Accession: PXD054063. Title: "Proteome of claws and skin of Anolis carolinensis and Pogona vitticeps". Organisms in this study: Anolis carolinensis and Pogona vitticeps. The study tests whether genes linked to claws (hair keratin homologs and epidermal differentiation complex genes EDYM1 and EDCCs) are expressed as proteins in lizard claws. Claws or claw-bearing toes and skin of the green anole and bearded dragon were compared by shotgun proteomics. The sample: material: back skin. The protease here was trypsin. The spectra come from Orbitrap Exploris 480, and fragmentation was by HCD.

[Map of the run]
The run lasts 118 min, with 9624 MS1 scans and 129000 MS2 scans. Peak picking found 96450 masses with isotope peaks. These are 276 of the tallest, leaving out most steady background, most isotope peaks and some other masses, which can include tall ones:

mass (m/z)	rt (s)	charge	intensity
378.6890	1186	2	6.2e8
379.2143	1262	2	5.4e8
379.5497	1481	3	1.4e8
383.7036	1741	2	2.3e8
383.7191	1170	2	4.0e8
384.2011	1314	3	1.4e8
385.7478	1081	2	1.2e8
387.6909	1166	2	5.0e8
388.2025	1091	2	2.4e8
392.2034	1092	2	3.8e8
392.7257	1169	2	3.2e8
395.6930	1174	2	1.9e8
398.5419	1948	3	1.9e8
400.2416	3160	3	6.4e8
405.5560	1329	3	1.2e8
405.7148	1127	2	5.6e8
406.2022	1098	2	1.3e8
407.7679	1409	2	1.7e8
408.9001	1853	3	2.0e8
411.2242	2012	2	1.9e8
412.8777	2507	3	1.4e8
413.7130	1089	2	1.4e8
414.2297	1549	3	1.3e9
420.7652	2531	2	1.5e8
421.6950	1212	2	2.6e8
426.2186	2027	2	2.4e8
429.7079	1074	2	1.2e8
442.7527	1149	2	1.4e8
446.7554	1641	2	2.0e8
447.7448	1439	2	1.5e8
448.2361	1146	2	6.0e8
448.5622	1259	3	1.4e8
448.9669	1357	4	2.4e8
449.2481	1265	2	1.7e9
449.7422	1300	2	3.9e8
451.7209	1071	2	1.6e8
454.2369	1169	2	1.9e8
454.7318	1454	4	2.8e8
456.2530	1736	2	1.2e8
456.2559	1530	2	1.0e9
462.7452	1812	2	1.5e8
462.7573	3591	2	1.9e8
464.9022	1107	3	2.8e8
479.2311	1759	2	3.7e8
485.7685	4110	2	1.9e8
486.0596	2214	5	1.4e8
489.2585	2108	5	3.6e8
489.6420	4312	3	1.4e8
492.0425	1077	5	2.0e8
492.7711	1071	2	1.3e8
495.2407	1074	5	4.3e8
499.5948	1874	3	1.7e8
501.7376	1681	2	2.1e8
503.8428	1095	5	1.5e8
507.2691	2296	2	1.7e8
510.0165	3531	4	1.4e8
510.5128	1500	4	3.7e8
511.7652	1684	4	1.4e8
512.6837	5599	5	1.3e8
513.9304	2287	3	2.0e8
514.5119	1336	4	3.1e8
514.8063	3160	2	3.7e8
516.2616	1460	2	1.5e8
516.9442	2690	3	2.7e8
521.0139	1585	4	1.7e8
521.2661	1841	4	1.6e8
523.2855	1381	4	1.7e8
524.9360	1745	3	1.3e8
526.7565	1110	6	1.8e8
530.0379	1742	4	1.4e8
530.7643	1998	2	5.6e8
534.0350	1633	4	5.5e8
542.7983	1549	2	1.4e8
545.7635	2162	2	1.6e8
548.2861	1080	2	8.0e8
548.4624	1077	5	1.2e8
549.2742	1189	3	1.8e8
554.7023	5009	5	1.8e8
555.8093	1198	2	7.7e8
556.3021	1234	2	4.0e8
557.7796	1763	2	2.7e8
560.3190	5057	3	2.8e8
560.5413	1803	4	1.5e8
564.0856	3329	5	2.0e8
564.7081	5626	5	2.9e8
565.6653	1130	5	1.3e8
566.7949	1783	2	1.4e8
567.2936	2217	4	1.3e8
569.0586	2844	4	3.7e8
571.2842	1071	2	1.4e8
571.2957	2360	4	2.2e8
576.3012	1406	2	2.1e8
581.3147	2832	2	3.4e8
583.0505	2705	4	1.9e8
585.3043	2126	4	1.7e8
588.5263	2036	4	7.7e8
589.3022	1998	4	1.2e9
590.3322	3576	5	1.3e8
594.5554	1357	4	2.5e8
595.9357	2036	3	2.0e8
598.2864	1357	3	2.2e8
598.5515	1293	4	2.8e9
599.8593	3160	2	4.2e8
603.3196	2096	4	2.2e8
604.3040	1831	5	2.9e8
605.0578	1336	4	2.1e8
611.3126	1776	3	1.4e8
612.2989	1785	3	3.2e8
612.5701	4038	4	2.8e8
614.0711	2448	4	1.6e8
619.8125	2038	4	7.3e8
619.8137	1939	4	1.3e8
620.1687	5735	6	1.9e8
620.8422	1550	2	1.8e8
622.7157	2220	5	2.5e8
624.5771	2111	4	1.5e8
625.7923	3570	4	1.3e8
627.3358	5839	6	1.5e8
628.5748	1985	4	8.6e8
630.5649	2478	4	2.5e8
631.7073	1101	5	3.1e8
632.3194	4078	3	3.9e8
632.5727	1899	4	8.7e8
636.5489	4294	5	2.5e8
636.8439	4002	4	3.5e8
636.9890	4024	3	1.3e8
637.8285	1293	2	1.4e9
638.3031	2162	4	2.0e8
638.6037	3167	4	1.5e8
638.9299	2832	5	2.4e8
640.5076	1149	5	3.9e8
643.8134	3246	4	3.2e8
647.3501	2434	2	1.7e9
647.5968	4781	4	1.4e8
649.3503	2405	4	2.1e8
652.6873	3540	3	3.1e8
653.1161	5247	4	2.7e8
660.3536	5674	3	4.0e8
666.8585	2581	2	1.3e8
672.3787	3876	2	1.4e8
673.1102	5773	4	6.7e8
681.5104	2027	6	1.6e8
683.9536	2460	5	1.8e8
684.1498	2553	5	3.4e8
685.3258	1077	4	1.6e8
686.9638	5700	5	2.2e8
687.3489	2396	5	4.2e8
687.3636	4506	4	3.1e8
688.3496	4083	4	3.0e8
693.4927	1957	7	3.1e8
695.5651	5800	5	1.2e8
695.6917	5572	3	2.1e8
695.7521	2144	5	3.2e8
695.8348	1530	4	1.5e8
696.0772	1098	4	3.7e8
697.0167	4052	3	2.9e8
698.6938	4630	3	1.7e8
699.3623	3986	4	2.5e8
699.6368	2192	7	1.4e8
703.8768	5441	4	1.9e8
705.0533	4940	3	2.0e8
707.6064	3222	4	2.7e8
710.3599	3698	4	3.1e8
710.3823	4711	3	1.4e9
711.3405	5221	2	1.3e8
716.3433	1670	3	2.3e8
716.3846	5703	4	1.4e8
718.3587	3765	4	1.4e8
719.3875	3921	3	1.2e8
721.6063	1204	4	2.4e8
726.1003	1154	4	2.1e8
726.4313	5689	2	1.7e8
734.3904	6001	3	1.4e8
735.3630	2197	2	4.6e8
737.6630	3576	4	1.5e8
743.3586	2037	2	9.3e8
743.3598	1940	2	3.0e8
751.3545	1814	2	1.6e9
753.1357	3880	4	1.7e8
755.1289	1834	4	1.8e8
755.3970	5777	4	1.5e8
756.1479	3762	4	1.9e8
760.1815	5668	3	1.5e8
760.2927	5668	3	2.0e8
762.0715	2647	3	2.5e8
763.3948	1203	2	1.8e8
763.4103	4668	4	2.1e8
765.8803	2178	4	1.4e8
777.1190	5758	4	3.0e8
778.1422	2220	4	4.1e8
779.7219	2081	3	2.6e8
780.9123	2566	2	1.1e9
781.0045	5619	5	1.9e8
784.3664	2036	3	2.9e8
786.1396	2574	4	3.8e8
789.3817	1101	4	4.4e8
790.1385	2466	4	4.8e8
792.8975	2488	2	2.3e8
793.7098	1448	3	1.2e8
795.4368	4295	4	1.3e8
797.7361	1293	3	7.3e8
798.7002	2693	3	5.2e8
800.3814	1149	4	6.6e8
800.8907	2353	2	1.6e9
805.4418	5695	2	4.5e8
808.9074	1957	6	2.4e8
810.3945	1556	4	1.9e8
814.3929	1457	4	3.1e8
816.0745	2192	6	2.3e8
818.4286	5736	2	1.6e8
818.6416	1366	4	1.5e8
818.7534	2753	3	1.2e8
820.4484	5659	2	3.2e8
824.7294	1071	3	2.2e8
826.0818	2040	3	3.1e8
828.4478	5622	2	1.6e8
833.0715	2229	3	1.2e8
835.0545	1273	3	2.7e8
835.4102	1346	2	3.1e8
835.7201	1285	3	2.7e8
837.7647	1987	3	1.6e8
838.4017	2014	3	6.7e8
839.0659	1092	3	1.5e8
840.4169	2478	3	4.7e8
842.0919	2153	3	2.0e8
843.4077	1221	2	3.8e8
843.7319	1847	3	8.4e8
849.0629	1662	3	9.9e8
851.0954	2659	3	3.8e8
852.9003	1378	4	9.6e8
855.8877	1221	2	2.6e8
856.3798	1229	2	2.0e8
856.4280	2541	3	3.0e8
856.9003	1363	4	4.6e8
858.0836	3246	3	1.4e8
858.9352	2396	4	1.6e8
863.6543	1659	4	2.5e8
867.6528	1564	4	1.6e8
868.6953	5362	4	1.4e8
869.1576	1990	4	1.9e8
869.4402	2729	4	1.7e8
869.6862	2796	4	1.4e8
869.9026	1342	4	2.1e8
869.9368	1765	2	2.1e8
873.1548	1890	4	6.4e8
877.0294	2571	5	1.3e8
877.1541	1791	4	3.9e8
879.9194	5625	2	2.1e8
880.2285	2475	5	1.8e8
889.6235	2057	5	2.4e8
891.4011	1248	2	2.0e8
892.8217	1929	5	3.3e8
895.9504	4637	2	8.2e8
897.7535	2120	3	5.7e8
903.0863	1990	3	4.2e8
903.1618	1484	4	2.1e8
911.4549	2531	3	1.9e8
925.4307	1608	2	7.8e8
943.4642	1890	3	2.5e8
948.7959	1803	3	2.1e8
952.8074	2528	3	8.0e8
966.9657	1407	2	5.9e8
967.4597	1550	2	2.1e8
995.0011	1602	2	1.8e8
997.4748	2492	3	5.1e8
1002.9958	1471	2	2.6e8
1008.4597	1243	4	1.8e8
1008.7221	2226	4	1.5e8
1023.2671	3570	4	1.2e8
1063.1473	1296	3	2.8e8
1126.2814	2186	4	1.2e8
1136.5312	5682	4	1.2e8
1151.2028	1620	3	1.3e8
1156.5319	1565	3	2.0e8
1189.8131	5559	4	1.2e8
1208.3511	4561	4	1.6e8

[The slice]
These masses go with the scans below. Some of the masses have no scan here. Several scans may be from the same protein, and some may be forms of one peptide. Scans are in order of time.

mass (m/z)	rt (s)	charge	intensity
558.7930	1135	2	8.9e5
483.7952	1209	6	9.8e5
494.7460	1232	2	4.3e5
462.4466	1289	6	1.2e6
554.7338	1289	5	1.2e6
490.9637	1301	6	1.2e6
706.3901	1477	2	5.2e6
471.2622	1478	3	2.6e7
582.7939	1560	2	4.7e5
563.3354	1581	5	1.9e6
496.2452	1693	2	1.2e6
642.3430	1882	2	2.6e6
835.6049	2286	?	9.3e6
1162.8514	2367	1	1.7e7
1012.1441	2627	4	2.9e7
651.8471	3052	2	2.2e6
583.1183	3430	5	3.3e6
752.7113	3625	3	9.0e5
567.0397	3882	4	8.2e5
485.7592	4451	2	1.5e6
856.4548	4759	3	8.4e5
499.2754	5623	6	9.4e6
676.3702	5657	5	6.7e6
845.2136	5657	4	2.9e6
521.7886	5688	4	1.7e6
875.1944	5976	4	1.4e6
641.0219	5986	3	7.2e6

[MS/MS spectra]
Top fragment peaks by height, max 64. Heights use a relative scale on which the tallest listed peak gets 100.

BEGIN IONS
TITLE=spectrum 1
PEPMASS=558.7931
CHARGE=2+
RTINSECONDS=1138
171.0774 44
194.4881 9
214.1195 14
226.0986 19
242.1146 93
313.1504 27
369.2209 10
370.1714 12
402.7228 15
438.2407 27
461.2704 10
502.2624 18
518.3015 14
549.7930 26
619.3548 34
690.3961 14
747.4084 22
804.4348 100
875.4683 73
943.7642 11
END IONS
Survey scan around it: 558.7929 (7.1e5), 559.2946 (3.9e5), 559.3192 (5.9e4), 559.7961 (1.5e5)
Best hit: [Acetyl]-AGAAGGATGSARK (99%)
Fragment assignments:
171.0774  b2+
214.1195  a3+
242.1146  b3+
313.1504  b4+
370.1714  b5+
402.7228  y9++
438.2407  y10++
502.2624  y12++
518.3015  y5+
549.7930  precursor-H2O++
619.3548  y6+
690.3961  y7+
747.4084  y8+
804.4348  y9+
875.4683  y10+

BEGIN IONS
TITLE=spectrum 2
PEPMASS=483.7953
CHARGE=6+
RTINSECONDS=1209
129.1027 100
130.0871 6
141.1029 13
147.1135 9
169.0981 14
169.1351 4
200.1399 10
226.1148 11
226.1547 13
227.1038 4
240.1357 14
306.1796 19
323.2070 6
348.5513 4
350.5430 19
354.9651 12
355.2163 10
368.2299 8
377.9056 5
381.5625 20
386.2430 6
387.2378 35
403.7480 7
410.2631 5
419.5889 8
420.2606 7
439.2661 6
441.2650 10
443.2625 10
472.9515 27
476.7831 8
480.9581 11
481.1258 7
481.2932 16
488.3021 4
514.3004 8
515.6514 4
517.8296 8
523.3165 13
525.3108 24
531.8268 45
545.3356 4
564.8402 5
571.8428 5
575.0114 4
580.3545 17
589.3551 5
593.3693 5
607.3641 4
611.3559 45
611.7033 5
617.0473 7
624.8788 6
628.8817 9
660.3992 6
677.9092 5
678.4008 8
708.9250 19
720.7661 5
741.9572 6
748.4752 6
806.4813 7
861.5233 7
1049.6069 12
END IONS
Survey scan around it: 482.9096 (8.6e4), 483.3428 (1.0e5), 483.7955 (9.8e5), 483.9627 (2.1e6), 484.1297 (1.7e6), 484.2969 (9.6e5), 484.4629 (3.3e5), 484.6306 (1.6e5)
Best hit: KDAPVKRPVAPPPKPAAKPAAAKPAGPAAK (99%)
Fragment assignments:
129.1027  y1-H2O+
130.0871  y1-NH3+
141.1029  AP-CO internal
147.1135  y1+
169.0981  AP internal
200.1399  y2-H2O+
226.1547  PK internal
227.1038  b2-NH3+
240.1357  PAA internal
306.1796  y7++
323.2070  PPK internal
350.5430  y12+++
368.2299  y4-H2O+
386.2430  y4+
387.2378  b11+++
419.5889  b12+++
420.2606  PPPK internal
439.2661  PAAAK internal
441.2650  y10++
443.2625  y5+
472.9515  y16+++
476.7831  y11++
480.9581  precursor-NH3^6
481.1258  precursor-NH3^6 isotope
481.2932  precursor-NH3^6 2nd isotope
514.3004  y6+
515.6514  y17+++
523.3165  b10-NH3++
525.3108  y12++
531.8268  b10++
571.8428  b11-NH3++
580.3545  b11++
589.3551  y13++
611.3559  y7+
617.0473  b18+++
624.8788  y14++
628.8817  b12++
660.3992  y15++
708.9250  y16++
1049.6069  y12+

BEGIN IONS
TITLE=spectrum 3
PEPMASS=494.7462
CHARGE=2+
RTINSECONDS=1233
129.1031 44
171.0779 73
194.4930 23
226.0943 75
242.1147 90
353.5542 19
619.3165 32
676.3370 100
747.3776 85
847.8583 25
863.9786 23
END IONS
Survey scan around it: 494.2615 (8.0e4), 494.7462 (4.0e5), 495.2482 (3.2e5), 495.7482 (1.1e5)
Against scan 1, the neutral mass is about 128.09 Da lighter. Shared peaks include scan 1's b2+ and b3+. Moved by the same mass: scan 1's y8+ to 619.3165 (y7+ here), y9+ to 676.3370 (y8+ here), y10+ to 747.3776 (y9+ here).
Best hit: [Acetyl]-AGAAGGATGSAR (90%)
Fragment assignments:
171.0779  b2+
242.1147  b3+
619.3165  y7+
676.3370  y8+
747.3776  y9+

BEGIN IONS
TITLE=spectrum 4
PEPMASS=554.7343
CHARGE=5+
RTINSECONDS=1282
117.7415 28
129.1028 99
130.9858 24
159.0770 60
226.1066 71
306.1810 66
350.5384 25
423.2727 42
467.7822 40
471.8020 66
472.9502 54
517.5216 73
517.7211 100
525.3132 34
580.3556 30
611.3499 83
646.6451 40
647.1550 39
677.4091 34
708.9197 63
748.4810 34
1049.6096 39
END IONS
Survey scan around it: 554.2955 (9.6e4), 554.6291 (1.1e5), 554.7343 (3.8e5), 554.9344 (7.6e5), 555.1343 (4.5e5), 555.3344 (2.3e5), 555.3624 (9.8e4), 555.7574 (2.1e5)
Compared with scan 2, this peptide measures about 128.09 Da lighter. Shared peaks include that scan's y7+, y7++, y12+, y12++, y12+++, y16++ and y16+++. Shifted by that mass, divided by the ion's charge: that scan's b10++ to 467.7822 (b9++ here).
Best hit: DAPVKRPVAPPPKPAAKPAAAKPAGPAAK (60%)
Fragment assignments:
129.1028  y1-H2O+
159.0770  a2+
306.1810  y7++
350.5384  y12+++
467.7822  b9++
472.9502  y16+++
517.5216  y27^5
517.7211  y27^5 isotope
525.3132  y12++
580.3556  y19+++
611.3499  y7+
677.4091  b13++
708.9197  y16++
1049.6096  y12+

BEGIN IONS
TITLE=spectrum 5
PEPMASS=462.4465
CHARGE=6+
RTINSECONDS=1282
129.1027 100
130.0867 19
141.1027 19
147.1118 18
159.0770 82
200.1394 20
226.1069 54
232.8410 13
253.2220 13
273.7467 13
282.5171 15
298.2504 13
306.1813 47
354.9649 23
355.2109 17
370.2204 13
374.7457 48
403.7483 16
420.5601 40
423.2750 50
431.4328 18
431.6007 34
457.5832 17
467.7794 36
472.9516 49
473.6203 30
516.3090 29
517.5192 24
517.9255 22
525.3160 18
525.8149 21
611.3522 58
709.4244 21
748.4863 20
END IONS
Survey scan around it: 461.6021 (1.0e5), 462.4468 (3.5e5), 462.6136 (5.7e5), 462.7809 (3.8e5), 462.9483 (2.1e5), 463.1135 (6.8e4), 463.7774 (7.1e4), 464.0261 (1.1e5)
Against scan 2, this peptide measures about 128.09 Da lighter. Shared peaks include that scan's y1+, y7+, y7++, y12++ and y16+++. Moved by the same mass, divided by the ion's charge: scan 2's b10++ to 467.7794 (b9++ here), b11++ to 516.3090 (b10++ here).
Best hit: DAPVKRPVAPPPKPAAKPAAAKPAGPAAK (90%)
Fragment assignments:
129.1027  y1-H2O+
130.0867  y1-NH3+
147.1118  y1+
159.0770  a2+
200.1394  y2-H2O+
306.1813  y7++
370.2204  y8++
431.4328  y27^6
431.6007  y27^6 isotope
467.7794  b9++
472.9516  y16+++
516.3090  b10++
525.3160  y12++
525.8149  y12++ isotope
611.3522  y7+

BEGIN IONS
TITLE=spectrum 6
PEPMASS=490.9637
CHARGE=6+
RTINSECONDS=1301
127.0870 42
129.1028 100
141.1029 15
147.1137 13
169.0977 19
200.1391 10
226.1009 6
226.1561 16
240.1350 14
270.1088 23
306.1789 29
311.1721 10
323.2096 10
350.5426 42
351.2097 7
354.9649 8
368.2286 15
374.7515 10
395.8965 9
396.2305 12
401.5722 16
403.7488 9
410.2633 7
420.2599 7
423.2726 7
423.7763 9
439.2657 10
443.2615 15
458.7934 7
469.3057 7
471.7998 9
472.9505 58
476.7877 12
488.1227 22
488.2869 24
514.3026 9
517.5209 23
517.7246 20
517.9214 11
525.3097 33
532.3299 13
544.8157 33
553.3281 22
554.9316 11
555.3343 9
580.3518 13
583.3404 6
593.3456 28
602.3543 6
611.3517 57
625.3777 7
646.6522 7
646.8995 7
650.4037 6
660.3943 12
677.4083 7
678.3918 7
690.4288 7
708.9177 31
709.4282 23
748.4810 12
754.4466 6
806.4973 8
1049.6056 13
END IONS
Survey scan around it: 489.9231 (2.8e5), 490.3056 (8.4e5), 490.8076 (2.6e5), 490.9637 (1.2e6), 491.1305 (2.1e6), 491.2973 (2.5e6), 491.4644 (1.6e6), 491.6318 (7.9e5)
Best hit: K[Carbamyl]DAPVKRPVAPPPKPAAKPAAAKPAGPAAK (20%) or KDAPVKRPVAPPPK[Carbamyl]PAAKPAAAKPAGPAAK (10%) or KDAPVK[Carbamyl]RPVAPPPKPAAKPAAAKPAGPAAK (5%)
The fragments leave the site open.
Fragment assignments, assuming the first:
129.1028  y1-H2O+
141.1029  AP-CO internal
147.1137  y1+
169.0977  AP internal
200.1391  y2-H2O+
226.1561  PK internal
240.1350  PAA internal
270.1088  b2-NH3+
306.1789  y7++
311.1721  PAAA internal
323.2096  PPK internal
350.5426  y12+++
368.2286  y4-H2O+
401.5722  b11+++
420.2599  PPPK internal
439.2657  PAAAK internal
443.2615  y5+
472.9505  y16+++
476.7877  y11++
488.1227  precursor-NH3^6
488.2869  precursor-NH3^6 isotope
514.3026  y6+
525.3097  y12++
544.8157  b10-NH3++
553.3281  b10++
580.3518  y19+++
593.3456  b11-NH3++
611.3517  y7+
660.3943  y15++
708.9177  y16++
754.4466  b14-NH3++
1049.6056  y12+

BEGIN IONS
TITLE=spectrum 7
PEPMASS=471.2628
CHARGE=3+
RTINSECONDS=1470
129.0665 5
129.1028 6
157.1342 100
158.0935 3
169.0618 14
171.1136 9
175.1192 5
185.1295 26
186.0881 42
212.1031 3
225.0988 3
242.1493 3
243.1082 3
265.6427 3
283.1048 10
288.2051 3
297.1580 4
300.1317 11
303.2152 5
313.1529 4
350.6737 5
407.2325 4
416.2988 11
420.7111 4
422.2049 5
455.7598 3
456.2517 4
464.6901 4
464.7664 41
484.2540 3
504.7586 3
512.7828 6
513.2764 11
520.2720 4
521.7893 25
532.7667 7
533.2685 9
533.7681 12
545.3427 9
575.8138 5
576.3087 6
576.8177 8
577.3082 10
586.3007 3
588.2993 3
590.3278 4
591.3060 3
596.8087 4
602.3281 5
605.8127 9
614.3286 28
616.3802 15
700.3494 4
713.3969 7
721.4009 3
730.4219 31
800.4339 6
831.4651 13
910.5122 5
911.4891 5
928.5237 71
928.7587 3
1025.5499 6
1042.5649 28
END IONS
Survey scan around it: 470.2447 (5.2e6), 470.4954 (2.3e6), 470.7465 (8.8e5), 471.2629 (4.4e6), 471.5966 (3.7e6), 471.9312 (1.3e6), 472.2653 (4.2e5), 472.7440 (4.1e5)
Best hit: ALGQNPTNAEIRK (99%)
Fragment assignments:
129.1028  y1-H2O+
157.1342  a2+
158.0935  GQ-CO internal
171.1136  LG internal
185.1295  b2+
186.0881  GQ internal
212.1031  NP internal
242.1493  b3+
243.1082  QN internal
300.1317  GQN internal
303.2152  y2+
313.1529  NPT internal
407.2325  y7-H2O++
416.2988  y3+
455.7598  y8-H2O++
456.2517  y8-NH3++
464.7664  y8++
484.2540  b5+
512.7828  y9-H2O++
513.2764  y9-NH3++
521.7893  y9++
545.3427  y4+
576.8177  y10-H2O++
577.3082  y10-NH3++
605.8127  y11-NH3++
614.3286  y11++
616.3802  y5+
713.3969  y6-NH3+
730.4219  y6+
831.4651  y7+
910.5122  y8-H2O+
911.4891  y8-NH3+
928.5237  y8+
1025.5499  y9-NH3+
1042.5649  y9+

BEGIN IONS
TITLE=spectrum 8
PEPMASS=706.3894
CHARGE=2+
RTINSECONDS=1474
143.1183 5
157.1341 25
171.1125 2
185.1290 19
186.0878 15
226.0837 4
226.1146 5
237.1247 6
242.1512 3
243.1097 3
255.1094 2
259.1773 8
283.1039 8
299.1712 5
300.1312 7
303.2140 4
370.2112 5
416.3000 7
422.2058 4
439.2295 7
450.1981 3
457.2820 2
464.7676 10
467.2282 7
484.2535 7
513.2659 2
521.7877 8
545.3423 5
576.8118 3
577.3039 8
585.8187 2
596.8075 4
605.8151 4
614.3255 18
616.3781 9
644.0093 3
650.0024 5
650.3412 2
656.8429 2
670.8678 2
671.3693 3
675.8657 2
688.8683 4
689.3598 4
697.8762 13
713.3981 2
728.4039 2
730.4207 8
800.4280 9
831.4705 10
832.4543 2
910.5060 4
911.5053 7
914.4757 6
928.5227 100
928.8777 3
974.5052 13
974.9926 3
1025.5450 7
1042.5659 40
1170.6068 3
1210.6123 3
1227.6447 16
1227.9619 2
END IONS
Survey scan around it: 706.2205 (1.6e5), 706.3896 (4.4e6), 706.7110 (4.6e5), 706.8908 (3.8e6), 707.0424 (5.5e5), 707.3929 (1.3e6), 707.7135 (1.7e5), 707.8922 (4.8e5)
Same neutral mass as scan 7, at another charge and at about the same time. The peaks in common include that scan's y5+, y6+, y7+, y8+, y8++, y9+, y9++ and y11++.
Best hit: ALGQNPTNAEIRK (99%)
Fragment assignments:
143.1183  LG-CO internal
157.1341  a2+
171.1125  LG internal
185.1290  b2+
186.0878  GQ internal
242.1512  b3+
243.1097  QN internal
299.1712  LGQ internal
300.1312  GQN internal
303.2140  y2+
370.2112  b4+
416.3000  y3+
464.7676  y8++
467.2282  b5-NH3+
484.2535  b5+
513.2659  y9-NH3++
521.7877  y9++
545.3423  y4+
576.8118  y10-H2O++
577.3039  y10-NH3++
585.8187  y10++
605.8151  y11-NH3++
614.3255  y11++
616.3781  y5+
670.8678  y12++
671.3693  y12++ isotope
697.8762  precursor-NH3++
713.3981  y6-NH3+
730.4207  y6+
831.4705  y7+
910.5060  y8-H2O+
911.5053  y8-NH3+
928.5227  y8+
1025.5450  y9-NH3+
1042.5659  y9+
1210.6123  y11-NH3+
1227.6447  y11+

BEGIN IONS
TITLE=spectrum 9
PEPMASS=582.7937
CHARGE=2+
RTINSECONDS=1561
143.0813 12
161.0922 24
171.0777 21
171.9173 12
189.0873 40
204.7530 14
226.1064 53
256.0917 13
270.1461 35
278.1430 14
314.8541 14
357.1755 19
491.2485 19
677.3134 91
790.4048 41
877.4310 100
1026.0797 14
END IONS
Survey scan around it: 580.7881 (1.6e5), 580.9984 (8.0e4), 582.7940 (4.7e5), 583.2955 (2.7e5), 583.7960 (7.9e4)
Best hit: STVSLGESGEAK (90%)
Fragment assignments:
161.0922  a2+
171.0777  b2-H2O+
189.0873  b2+
270.1461  b3-H2O+
357.1755  b4-H2O+
491.2485  y5+
677.3134  y7+
790.4048  y8+
877.4310  y9+

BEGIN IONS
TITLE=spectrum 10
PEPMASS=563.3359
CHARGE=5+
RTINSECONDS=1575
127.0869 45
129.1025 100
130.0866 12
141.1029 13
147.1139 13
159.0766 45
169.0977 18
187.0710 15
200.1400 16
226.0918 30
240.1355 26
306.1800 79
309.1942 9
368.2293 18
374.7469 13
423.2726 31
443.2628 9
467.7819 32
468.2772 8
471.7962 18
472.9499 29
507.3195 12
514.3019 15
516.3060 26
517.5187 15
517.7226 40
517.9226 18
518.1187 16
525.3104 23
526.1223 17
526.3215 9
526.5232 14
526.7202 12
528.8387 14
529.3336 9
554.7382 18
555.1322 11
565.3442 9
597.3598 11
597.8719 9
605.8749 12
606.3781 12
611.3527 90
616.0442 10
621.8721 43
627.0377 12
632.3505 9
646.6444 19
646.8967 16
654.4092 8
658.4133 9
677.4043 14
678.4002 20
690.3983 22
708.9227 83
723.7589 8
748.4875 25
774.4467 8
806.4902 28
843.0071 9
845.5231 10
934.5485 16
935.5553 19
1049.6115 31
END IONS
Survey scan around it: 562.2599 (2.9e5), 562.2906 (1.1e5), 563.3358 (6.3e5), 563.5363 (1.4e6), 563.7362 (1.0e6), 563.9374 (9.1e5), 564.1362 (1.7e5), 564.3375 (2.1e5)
Best hit: DAPVKRPVAPPPK[Carbamyl]PAAKPAAAKPAGPAAK (35%)
Fragment assignments:
129.1025  y1-H2O+
130.0866  y1-NH3+
141.1029  AP-CO internal
147.1139  y1+
159.0766  a2+
169.0977  AP internal
187.0710  b2+
200.1400  y2-H2O+
240.1355  PAA internal
306.1800  y7++
368.2293  y4-H2O+
443.2628  y5+
467.7819  b9++
472.9499  y16+++
514.3019  y6+
516.3060  b10++
525.3104  y12++
526.1223  y27^5
526.3215  y27^5 isotope
526.5232  y27^5 2nd isotope
526.7202  y27^5 3rd isotope
611.3527  y7+
627.0377  y20+++
690.3983  b13-NH3++
708.9227  y16++
774.4467  b15-NH3++
843.0071  y18++
934.5485  b9+
1049.6115  y12+

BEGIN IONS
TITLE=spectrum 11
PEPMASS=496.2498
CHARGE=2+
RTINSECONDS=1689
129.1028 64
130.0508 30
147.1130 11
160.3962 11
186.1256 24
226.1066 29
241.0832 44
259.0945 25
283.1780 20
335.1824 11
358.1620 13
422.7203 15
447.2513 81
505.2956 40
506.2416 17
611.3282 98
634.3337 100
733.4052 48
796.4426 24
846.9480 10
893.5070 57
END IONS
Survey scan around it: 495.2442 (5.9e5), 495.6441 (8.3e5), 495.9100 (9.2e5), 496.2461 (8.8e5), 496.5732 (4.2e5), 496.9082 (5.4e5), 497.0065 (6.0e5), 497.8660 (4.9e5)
Best hit: [Acetyl]-SEVEAMRK (99%)
Fragment assignments:
129.1028  y1-H2O+
130.0508  b1+
147.1130  y1+
241.0832  b2-H2O+
259.0945  b2+
358.1620  b3+
422.7203  y7-H2O++
505.2956  y4+
634.3337  y5+
733.4052  y6+

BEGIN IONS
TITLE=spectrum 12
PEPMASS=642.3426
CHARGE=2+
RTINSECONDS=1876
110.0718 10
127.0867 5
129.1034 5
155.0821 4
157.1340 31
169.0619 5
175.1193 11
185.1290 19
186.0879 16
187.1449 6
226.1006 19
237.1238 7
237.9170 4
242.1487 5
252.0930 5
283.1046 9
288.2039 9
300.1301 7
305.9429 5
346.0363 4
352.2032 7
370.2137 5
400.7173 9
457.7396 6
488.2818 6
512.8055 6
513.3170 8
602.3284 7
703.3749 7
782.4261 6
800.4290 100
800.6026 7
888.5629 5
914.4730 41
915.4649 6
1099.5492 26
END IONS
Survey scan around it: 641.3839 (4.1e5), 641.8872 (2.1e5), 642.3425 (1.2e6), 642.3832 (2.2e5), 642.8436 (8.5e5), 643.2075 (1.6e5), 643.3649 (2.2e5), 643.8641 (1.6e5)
Compared with scan 8, this peptide measures about 128.09 Da lighter. Recurring here: scan 8's b2+, b3+ and b4+. Shifted by that mass: scan 8's y2+ to 175.1193 (y1+ here), y3+ to 288.2039 (y2+ here), y5+ to 488.2818 (y4+ here), y6+ to 602.3284 (y5+ here), y7+ to 703.3749 (y6+ here).
Best hit: ALGQNPTNAEIR (99%)
Fragment assignments:
157.1340  a2+
175.1193  y1+
185.1290  b2+
186.0879  GQ internal
242.1487  b3+
288.2039  y2+
300.1301  GQN internal
352.2032  b4-H2O+
370.2137  b4+
400.7173  y7++
457.7396  y8++
488.2818  y4+
602.3284  y5+
703.3749  y6+
800.4290  y7+
914.4730  y8+
1099.5492  y10+

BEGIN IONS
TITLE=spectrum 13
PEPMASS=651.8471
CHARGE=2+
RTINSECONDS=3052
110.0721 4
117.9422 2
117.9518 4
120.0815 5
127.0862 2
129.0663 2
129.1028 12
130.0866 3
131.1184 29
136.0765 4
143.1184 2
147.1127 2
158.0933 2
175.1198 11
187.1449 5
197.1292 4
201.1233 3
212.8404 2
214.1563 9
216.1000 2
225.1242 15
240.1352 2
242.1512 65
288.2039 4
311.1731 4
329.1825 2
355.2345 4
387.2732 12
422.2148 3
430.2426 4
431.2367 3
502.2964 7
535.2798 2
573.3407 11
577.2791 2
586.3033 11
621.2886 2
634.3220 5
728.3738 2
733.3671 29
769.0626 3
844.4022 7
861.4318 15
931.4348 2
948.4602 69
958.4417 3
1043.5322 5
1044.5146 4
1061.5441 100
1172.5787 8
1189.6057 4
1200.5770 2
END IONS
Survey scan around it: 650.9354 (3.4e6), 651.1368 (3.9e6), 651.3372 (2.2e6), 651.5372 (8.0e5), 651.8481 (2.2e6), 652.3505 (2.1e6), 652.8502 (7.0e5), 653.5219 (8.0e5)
Best hit: IQLSQC[Carbamidomethyl]ADVIR (99%)
Fragment assignments:
158.0933  y1-NH3+
175.1198  y1+
201.1233  LS internal
214.1563  a2+
216.1000  SQ internal
225.1242  b2-NH3+
242.1512  b2+
288.2039  y2+
311.1731  QLS-H2O internal
329.1825  QLS internal
355.2345  b3+
387.2732  y3+
422.2148  y7-H2O++
502.2964  y4+
573.3407  y5+
586.3033  y10-H2O++
733.3671  y6+
844.4022  y7-NH3+
861.4318  y7+
931.4348  y8-NH3+
948.4602  y8+
1043.5322  y9-H2O+
1044.5146  y9-NH3+
1061.5441  y9+
1172.5787  y10-NH3+
1189.6057  y10+

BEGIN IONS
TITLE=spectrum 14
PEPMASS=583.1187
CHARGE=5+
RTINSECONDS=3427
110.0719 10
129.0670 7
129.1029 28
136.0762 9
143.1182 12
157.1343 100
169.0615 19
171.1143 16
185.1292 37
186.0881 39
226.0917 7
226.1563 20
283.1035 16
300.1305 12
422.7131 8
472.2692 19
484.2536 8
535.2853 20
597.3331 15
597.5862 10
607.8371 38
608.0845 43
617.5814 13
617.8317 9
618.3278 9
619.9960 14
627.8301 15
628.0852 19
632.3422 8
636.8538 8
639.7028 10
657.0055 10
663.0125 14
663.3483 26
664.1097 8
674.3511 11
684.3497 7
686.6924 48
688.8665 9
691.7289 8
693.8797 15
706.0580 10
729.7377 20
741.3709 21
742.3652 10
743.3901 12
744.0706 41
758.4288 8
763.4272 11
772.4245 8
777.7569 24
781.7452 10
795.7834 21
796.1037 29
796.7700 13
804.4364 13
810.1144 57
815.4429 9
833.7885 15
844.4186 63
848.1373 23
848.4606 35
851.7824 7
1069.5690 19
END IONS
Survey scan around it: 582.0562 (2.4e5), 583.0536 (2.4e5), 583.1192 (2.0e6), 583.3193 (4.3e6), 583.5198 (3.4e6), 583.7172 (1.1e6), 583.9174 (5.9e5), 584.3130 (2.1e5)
Best hit: ALGQNPTNAEIRK[Carbamyl]VLGHPKPEELNSR (35%)
Fragment assignments:
110.0719  imm H
157.1343  a2+
185.1292  b2+
300.1305  GQN internal
422.7131  y7++
484.2536  b5+
535.2853  y9++
618.3278  y5+
688.8665  y12++
706.0580  y18+++
744.0706  y19+++
777.7569  y20+++
810.1144  y21+++
815.4429  y14-NH3++
844.4186  y7+
848.1373  y22+++
1069.5690  y9+

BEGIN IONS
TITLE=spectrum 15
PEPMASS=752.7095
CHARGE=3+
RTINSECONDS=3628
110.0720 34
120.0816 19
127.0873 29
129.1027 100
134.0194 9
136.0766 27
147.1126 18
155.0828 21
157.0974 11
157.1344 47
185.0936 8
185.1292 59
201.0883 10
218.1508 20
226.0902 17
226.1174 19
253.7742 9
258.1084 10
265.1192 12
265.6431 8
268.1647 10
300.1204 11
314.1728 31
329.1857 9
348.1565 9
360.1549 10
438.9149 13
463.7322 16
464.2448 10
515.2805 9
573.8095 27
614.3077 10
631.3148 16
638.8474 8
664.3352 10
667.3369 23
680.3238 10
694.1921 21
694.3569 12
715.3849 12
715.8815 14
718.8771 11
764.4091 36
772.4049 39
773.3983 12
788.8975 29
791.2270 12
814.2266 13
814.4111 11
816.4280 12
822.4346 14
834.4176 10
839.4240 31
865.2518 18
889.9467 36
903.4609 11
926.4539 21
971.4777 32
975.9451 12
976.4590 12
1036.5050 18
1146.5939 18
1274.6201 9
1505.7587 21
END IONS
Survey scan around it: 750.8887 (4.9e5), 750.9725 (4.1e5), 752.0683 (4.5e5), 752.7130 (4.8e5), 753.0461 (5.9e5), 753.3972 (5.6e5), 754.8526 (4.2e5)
Best hit: LAEYTTAPFDARFPNQSQAK via the M+1 peak (99%)
Fragment assignments:
120.0816  imm F
129.1027  y1-H2O+
136.0766  imm Y
147.1126  y1+
157.1344  a2+
185.1292  b2+
201.0883  AE internal
218.1508  y2+
265.1192  YT internal
314.1728  b3+
329.1857  y3-NH3+
360.1549  PFD internal
573.8095  y10++
631.3148  y11++
772.4049  y7+
788.8975  y14++
839.4240  y15++
889.9467  y16++
971.4777  y17++
1146.5939  y10+
1505.7587  y13+

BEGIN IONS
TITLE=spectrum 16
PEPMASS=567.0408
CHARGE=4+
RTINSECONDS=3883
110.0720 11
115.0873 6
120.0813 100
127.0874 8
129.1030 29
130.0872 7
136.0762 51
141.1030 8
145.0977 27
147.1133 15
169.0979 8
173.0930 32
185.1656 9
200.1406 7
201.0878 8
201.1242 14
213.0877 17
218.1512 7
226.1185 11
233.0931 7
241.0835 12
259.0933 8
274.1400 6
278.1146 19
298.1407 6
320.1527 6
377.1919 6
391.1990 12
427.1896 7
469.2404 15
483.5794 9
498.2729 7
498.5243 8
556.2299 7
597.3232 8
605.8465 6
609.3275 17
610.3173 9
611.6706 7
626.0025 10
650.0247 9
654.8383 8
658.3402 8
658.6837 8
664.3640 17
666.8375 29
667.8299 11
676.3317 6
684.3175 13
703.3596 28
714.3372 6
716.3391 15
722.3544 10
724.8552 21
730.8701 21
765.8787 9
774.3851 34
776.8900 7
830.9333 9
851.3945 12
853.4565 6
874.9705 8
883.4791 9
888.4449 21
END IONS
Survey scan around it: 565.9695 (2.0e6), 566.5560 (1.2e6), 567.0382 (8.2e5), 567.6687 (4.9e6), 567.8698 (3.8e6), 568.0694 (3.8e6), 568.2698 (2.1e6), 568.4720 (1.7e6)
Best hit: YNLVDISQDNALREEMRAK (99%)
Fragment assignments:
129.1030  y1-H2O+
130.0872  y1-NH3+
136.0762  imm Y
147.1133  y1+
200.1406  y2-H2O+
201.1242  y2-NH3+
218.1512  y2+
278.1146  b2+
391.1990  b3+
609.3275  y10++
666.8375  y11++
722.3544  y12-NH3++
730.8701  y12++
765.8787  y13-NH3++
774.3851  y13++
830.9333  y14++
888.4449  y15++

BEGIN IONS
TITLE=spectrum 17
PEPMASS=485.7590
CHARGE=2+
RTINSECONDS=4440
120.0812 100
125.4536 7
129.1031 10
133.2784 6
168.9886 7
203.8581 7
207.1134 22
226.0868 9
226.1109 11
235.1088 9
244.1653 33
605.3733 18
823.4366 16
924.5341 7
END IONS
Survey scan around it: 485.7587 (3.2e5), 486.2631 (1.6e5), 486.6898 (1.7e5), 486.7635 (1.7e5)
Best hit: FSMFLTPK (99%)
Fragment assignments:
120.0812  imm F
129.1031  y1-H2O+
207.1134  a2+
235.1088  b2+
244.1653  y2+
605.3733  y5+
823.4366  y7+

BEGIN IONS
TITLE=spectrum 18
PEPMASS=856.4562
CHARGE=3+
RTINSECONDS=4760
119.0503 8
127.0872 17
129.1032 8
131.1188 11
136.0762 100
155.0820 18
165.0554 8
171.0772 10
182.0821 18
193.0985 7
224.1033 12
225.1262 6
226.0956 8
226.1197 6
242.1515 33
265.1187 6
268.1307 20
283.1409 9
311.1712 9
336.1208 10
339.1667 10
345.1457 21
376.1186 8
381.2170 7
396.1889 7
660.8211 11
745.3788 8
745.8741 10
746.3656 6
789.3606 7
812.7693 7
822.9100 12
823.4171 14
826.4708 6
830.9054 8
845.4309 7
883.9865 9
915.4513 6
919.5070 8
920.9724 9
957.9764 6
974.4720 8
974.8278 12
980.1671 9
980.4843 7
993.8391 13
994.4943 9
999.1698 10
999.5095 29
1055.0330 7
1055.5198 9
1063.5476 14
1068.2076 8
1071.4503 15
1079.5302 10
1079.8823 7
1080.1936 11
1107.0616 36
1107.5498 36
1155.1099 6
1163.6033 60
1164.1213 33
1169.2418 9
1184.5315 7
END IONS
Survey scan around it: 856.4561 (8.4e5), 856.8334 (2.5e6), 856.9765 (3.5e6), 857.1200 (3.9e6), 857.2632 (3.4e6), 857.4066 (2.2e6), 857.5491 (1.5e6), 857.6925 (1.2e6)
Best hit: IQLSQC[Carbamidomethyl]ADVIRALGQNPTNAEIR (90%)
Fragment assignments:
225.1262  b2-NH3+
242.1515  b2+
826.4708  y15++
883.9865  y16++
919.5070  y17++
999.5095  y18++
1055.0330  y19-NH3++
1063.5476  y19++
1107.0616  y20++
1155.1099  y21-NH3++
1163.6033  y21++

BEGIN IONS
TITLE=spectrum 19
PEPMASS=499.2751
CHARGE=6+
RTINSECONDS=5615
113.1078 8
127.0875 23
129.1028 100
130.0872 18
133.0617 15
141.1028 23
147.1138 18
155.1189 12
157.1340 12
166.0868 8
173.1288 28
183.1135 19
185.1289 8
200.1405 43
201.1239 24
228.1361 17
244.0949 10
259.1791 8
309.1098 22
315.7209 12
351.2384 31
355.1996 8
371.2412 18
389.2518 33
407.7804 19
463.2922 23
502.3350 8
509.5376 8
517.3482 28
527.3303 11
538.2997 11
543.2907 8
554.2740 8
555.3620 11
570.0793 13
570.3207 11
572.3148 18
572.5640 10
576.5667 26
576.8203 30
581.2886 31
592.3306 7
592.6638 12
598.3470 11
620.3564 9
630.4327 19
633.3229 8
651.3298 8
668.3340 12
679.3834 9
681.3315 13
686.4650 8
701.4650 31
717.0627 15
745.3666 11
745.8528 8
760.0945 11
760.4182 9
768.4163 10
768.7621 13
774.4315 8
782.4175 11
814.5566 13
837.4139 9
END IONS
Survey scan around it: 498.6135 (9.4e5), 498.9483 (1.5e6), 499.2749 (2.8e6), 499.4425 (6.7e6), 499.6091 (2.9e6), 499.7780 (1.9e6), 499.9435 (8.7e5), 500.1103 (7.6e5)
Best hit: none found

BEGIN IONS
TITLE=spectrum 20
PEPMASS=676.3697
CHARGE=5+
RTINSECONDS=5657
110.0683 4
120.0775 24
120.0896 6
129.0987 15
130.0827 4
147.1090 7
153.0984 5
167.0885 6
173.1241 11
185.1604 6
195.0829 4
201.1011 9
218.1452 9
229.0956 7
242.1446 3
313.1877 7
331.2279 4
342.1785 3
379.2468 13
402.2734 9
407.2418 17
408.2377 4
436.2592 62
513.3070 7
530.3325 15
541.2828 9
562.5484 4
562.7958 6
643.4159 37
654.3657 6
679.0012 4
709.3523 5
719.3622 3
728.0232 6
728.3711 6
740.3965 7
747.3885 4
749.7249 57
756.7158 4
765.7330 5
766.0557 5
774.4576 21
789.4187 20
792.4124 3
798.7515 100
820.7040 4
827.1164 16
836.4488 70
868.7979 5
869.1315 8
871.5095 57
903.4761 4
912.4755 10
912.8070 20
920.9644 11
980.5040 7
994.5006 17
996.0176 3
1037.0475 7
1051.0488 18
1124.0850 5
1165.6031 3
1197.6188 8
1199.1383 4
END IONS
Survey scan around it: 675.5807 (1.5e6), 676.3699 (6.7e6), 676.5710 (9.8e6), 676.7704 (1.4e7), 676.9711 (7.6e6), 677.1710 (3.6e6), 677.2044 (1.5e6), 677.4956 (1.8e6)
Best hit: VLGHPKPEELNSRRVEFEEFLPMLQAIAK (90%)
Fragment assignments:
313.1877  LQA internal
379.2468  a4+
402.2734  y4+
407.2418  b4+
436.2592  y8++
513.3070  y5-NH3+
530.3325  y5+
541.2828  PMLQA internal
643.4159  y6+
654.3657  PMLQAI internal
749.7249  b19+++
774.4576  y7+
798.7515  b20+++
836.4488  b21+++
868.7979  b22+++
869.1315  b22+++ isotope
871.5095  y8+
912.4755  b23+++
912.8070  b23+++ isotope
1051.0488  b18-NH3++
1124.0850  b19++
1197.6188  b20++

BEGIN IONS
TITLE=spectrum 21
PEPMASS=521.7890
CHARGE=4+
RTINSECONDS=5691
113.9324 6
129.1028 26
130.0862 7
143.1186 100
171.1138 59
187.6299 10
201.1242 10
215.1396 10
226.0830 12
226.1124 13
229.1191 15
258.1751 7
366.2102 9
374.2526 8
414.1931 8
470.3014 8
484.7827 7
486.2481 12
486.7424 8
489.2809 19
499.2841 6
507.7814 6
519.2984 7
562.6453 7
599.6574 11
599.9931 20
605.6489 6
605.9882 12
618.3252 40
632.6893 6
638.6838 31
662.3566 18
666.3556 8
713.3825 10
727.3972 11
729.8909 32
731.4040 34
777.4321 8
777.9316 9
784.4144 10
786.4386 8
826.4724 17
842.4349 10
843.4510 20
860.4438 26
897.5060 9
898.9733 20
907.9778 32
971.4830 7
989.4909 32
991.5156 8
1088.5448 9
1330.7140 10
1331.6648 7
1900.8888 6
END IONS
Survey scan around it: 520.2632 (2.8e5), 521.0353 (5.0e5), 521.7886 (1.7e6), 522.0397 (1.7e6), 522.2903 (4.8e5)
Best hit: VAVENIKEIVEELEDRAK (99%)
Fragment assignments:
129.1028  y1-H2O+
130.0862  y1-NH3+
143.1186  a2+
171.1138  b2+
187.6299  y3++
201.1242  y2-NH3+
229.1191  VE internal
366.2102  y6++
374.2526  y3+
470.3014  KEIV internal
486.2481  y8-H2O++
486.7424  y8-NH3++
489.2809  y4+
562.6453  y14+++
605.6489  y15+++
605.9882  y15+++ isotope
618.3252  y5+
638.6838  y16+++
662.3566  y17+++
713.3825  y6-H2O+
729.8909  y12++
731.4040  y6+
777.4321  y13-H2O++
777.9316  y13-NH3++
786.4386  y13++
842.4349  y7-H2O+
843.4510  y14++
860.4438  y7+
898.9733  y15-H2O++
907.9778  y15++
971.4830  y8-H2O+
989.4909  y8+
1088.5448  y9+

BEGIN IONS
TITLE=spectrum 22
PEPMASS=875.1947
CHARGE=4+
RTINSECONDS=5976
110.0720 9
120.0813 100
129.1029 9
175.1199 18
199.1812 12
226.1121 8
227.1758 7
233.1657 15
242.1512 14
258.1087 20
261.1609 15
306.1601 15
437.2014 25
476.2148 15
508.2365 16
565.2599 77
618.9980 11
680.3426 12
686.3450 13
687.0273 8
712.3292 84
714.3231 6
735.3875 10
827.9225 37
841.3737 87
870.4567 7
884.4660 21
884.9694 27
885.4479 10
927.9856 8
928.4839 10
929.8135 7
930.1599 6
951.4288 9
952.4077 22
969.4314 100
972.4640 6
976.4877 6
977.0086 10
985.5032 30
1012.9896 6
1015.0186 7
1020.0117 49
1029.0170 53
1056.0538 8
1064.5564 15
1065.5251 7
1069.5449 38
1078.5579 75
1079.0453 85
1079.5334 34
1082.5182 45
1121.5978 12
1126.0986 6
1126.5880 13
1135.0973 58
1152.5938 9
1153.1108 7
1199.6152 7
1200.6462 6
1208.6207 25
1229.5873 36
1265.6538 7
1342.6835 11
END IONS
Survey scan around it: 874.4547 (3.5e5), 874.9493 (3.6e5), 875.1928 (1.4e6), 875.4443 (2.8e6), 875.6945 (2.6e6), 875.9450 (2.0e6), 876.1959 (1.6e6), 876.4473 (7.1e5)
Best hit: LLQEDKETRDQIGQISDSVLFLQEFGAMMR (99%)
Fragment assignments:
120.0813  imm F
175.1199  y1+
199.1812  a2+
227.1758  b2+
233.1657  LF-CO internal
242.1512  LQ internal
258.1087  QE internal
261.1609  LF internal
306.1601  y2+
437.2014  y3+
476.2148  y8-H2O++
508.2365  y4+
565.2599  y5+
618.9980  b16+++
686.3450  b18+++
712.3292  y6+
735.3875  b12++
827.9225  b14++
841.3737  y7+
884.4660  b15++
884.9694  b15++ isotope
927.9856  b16++
928.4839  b16++ isotope
951.4288  y8-H2O+
952.4077  y8-NH3+
969.4314  y8+
976.4877  b17-H2O++
985.5032  b17++
1020.0117  b18-H2O++
1029.0170  b18++
1069.5449  b19-H2O++
1078.5579  b19++
1082.5182  y9+
1126.0986  b20-H2O++
1126.5880  b20-NH3++
1135.0973  b20++
1199.6152  b21-H2O++
1208.6207  b21++
1229.5873  y10+
1342.6835  y11+

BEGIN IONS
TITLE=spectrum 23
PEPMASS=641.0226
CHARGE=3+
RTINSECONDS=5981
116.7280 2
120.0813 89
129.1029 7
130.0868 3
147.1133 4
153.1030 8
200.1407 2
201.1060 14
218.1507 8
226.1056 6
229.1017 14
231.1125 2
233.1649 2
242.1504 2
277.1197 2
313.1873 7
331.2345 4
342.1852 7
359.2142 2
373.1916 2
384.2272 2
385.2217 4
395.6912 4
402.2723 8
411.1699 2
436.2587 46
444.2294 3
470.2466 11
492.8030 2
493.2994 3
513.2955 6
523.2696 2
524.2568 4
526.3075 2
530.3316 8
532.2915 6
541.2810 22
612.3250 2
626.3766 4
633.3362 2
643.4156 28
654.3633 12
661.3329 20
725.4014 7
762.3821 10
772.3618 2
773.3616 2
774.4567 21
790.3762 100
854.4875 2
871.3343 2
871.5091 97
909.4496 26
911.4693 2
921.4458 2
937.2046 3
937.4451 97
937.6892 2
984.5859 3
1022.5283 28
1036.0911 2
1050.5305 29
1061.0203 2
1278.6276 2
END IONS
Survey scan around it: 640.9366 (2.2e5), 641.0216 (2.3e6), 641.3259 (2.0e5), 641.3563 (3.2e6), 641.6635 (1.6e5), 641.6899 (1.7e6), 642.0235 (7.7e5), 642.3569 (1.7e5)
Relative to scan 20, this peptide measures about 1456.77 Da lighter. Shared peaks include scan 20's y4+, y5+, y6+, y7+, y8+ and y8++. Moved by the same mass, divided by the ion's charge: that scan's b19++ to 395.6912 (b6++ here).
Best hit: RVEFEEFLPMLQAIAK (90%)
Fragment assignments:
120.0813  imm F
129.1029  y1-H2O+
130.0868  y1-NH3+
147.1133  y1+
200.1407  y2-H2O+
201.1060  PM-CO internal
218.1507  y2+
229.1017  PM internal
242.1504  LQ internal
277.1197  EF internal
313.1873  LQA internal
331.2345  y3+
342.1852  LPM internal
373.1916  MLQ internal
384.2272  QAIA internal
385.2217  b3+
395.6912  b6++
402.2723  y4+
436.2587  y8++
444.2294  MLQA internal
470.2466  PMLQ internal
492.8030  y9++
530.3316  y5+
532.2915  b4+
541.2810  PMLQA internal
633.3362  a5+
643.4156  y6+
654.3633  PMLQAI internal
661.3329  b5+
762.3821  a6+
772.3618  b6-H2O+
774.4567  y7+
790.3762  b6+
854.4875  y8-NH3+
871.5091  y8+
909.4496  a7+
937.4451  b7+
984.5859  y9+
1022.5283  a8+
1050.5305  b8+
1278.6276  b10+

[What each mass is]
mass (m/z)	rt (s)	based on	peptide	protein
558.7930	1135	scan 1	[Acetyl]-AGAAGGATGSARK	EIF4A3
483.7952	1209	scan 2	KDAPVKRPVAPPPKPAAKPAAAKPAGPAAK	Calglandulin (A0A6J0T4W3)
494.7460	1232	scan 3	[Acetyl]-AGAAGGATGSAR	EIF4A3
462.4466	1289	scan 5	DAPVKRPVAPPPKPAAKPAAAKPAGPAAK	Calglandulin (A0A6J0T4W3)
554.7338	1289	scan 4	DAPVKRPVAPPPKPAAKPAAAKPAGPAAK (uncertain)	Calglandulin (A0A6J0T4W3), if the peptide is right
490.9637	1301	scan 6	K[Carbamyl]DAPVKRPVAPPPKPAAKPAAAKPAGPAAK (only a guess)	Calglandulin (A0A6J0T4W3), if the peptide is right
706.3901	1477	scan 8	ALGQNPTNAEIRK	Calglandulin (A0A6J0T4W3)
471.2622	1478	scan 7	ALGQNPTNAEIRK	Calglandulin (A0A6J0T4W3)
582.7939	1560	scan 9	STVSLGESGEAK	TRIM29
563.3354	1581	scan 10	DAPVKRPVAPPPK[Carbamyl]PAAKPAAAKPAGPAAK (only a guess)	Calglandulin (A0A6J0T4W3), if the peptide is right
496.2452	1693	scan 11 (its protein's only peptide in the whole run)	[Acetyl]-SEVEAMRK	COX6B1 (rests on one peptide)
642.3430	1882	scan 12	ALGQNPTNAEIR	Calglandulin (A0A6J0T4W3)
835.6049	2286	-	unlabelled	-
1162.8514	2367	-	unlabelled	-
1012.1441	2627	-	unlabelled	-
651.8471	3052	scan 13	IQLSQC[Carbamidomethyl]ADVIR	Calglandulin (A0A6J0T4W3)
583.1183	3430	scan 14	ALGQNPTNAEIRK[Carbamyl]VLGHPKPEELNSR (only a guess)	Calglandulin (A0A6J0T4W3), if the peptide is right
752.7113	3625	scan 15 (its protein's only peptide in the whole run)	LAEYTTAPFDARFPNQSQAK via the M+1 peak	COX6B1 (rests on one peptide)
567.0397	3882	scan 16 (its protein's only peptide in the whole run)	YNLVDISQDNALREEMRAK	SH3BGRL3 (rests on one peptide)
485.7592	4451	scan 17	FSMFLTPK	TRIM29
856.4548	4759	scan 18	IQLSQC[Carbamidomethyl]ADVIRALGQNPTNAEIR	Calglandulin (A0A6J0T4W3)
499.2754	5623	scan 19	unlabelled	-
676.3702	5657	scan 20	VLGHPKPEELNSRRVEFEEFLPMLQAIAK	Calglandulin (A0A6J0T4W3)
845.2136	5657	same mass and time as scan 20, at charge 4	VLGHPKPEELNSRRVEFEEFLPMLQAIAK	Calglandulin (A0A6J0T4W3)
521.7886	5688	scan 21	VAVENIKEIVEELEDRAK	TRIM29
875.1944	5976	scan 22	LLQEDKETRDQIGQISDSVLFLQEFGAMMR	TRIM29
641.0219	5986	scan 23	RVEFEEFLPMLQAIAK	Calglandulin (A0A6J0T4W3)

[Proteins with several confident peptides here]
- Scans 1 and 3: 2 peptides of RNA helicase (EIF4A3, A0A6J0TWI2). These scans cover residues 2-14 of its 410 residues.
- Scans 2, 5, 7, 8, 12, 13, 18, 20 and 23: 8 peptides of Calglandulin (LOC110074831, A0A6J0T4W3). These scans cover residues 5-34 and 88-140 of its 212 residues. Scans 4, 6, 10 and 14 may belong here too.
- Scans 9, 17, 21 and 22: 4 peptides of Tripartite motif-containing protein 29 isoform X1 (TRIM29, A0A6J0TWC0). These scans cover residues 153-164, 352-399 and 480-487 of its 599 residues.
- Scans 11 and 15: 2 peptides of Cytochrome c oxidase subunit (COX6B1, A0A6J0V3Y5). These scans cover residues 2-9 and 11-30 of its 88 residues.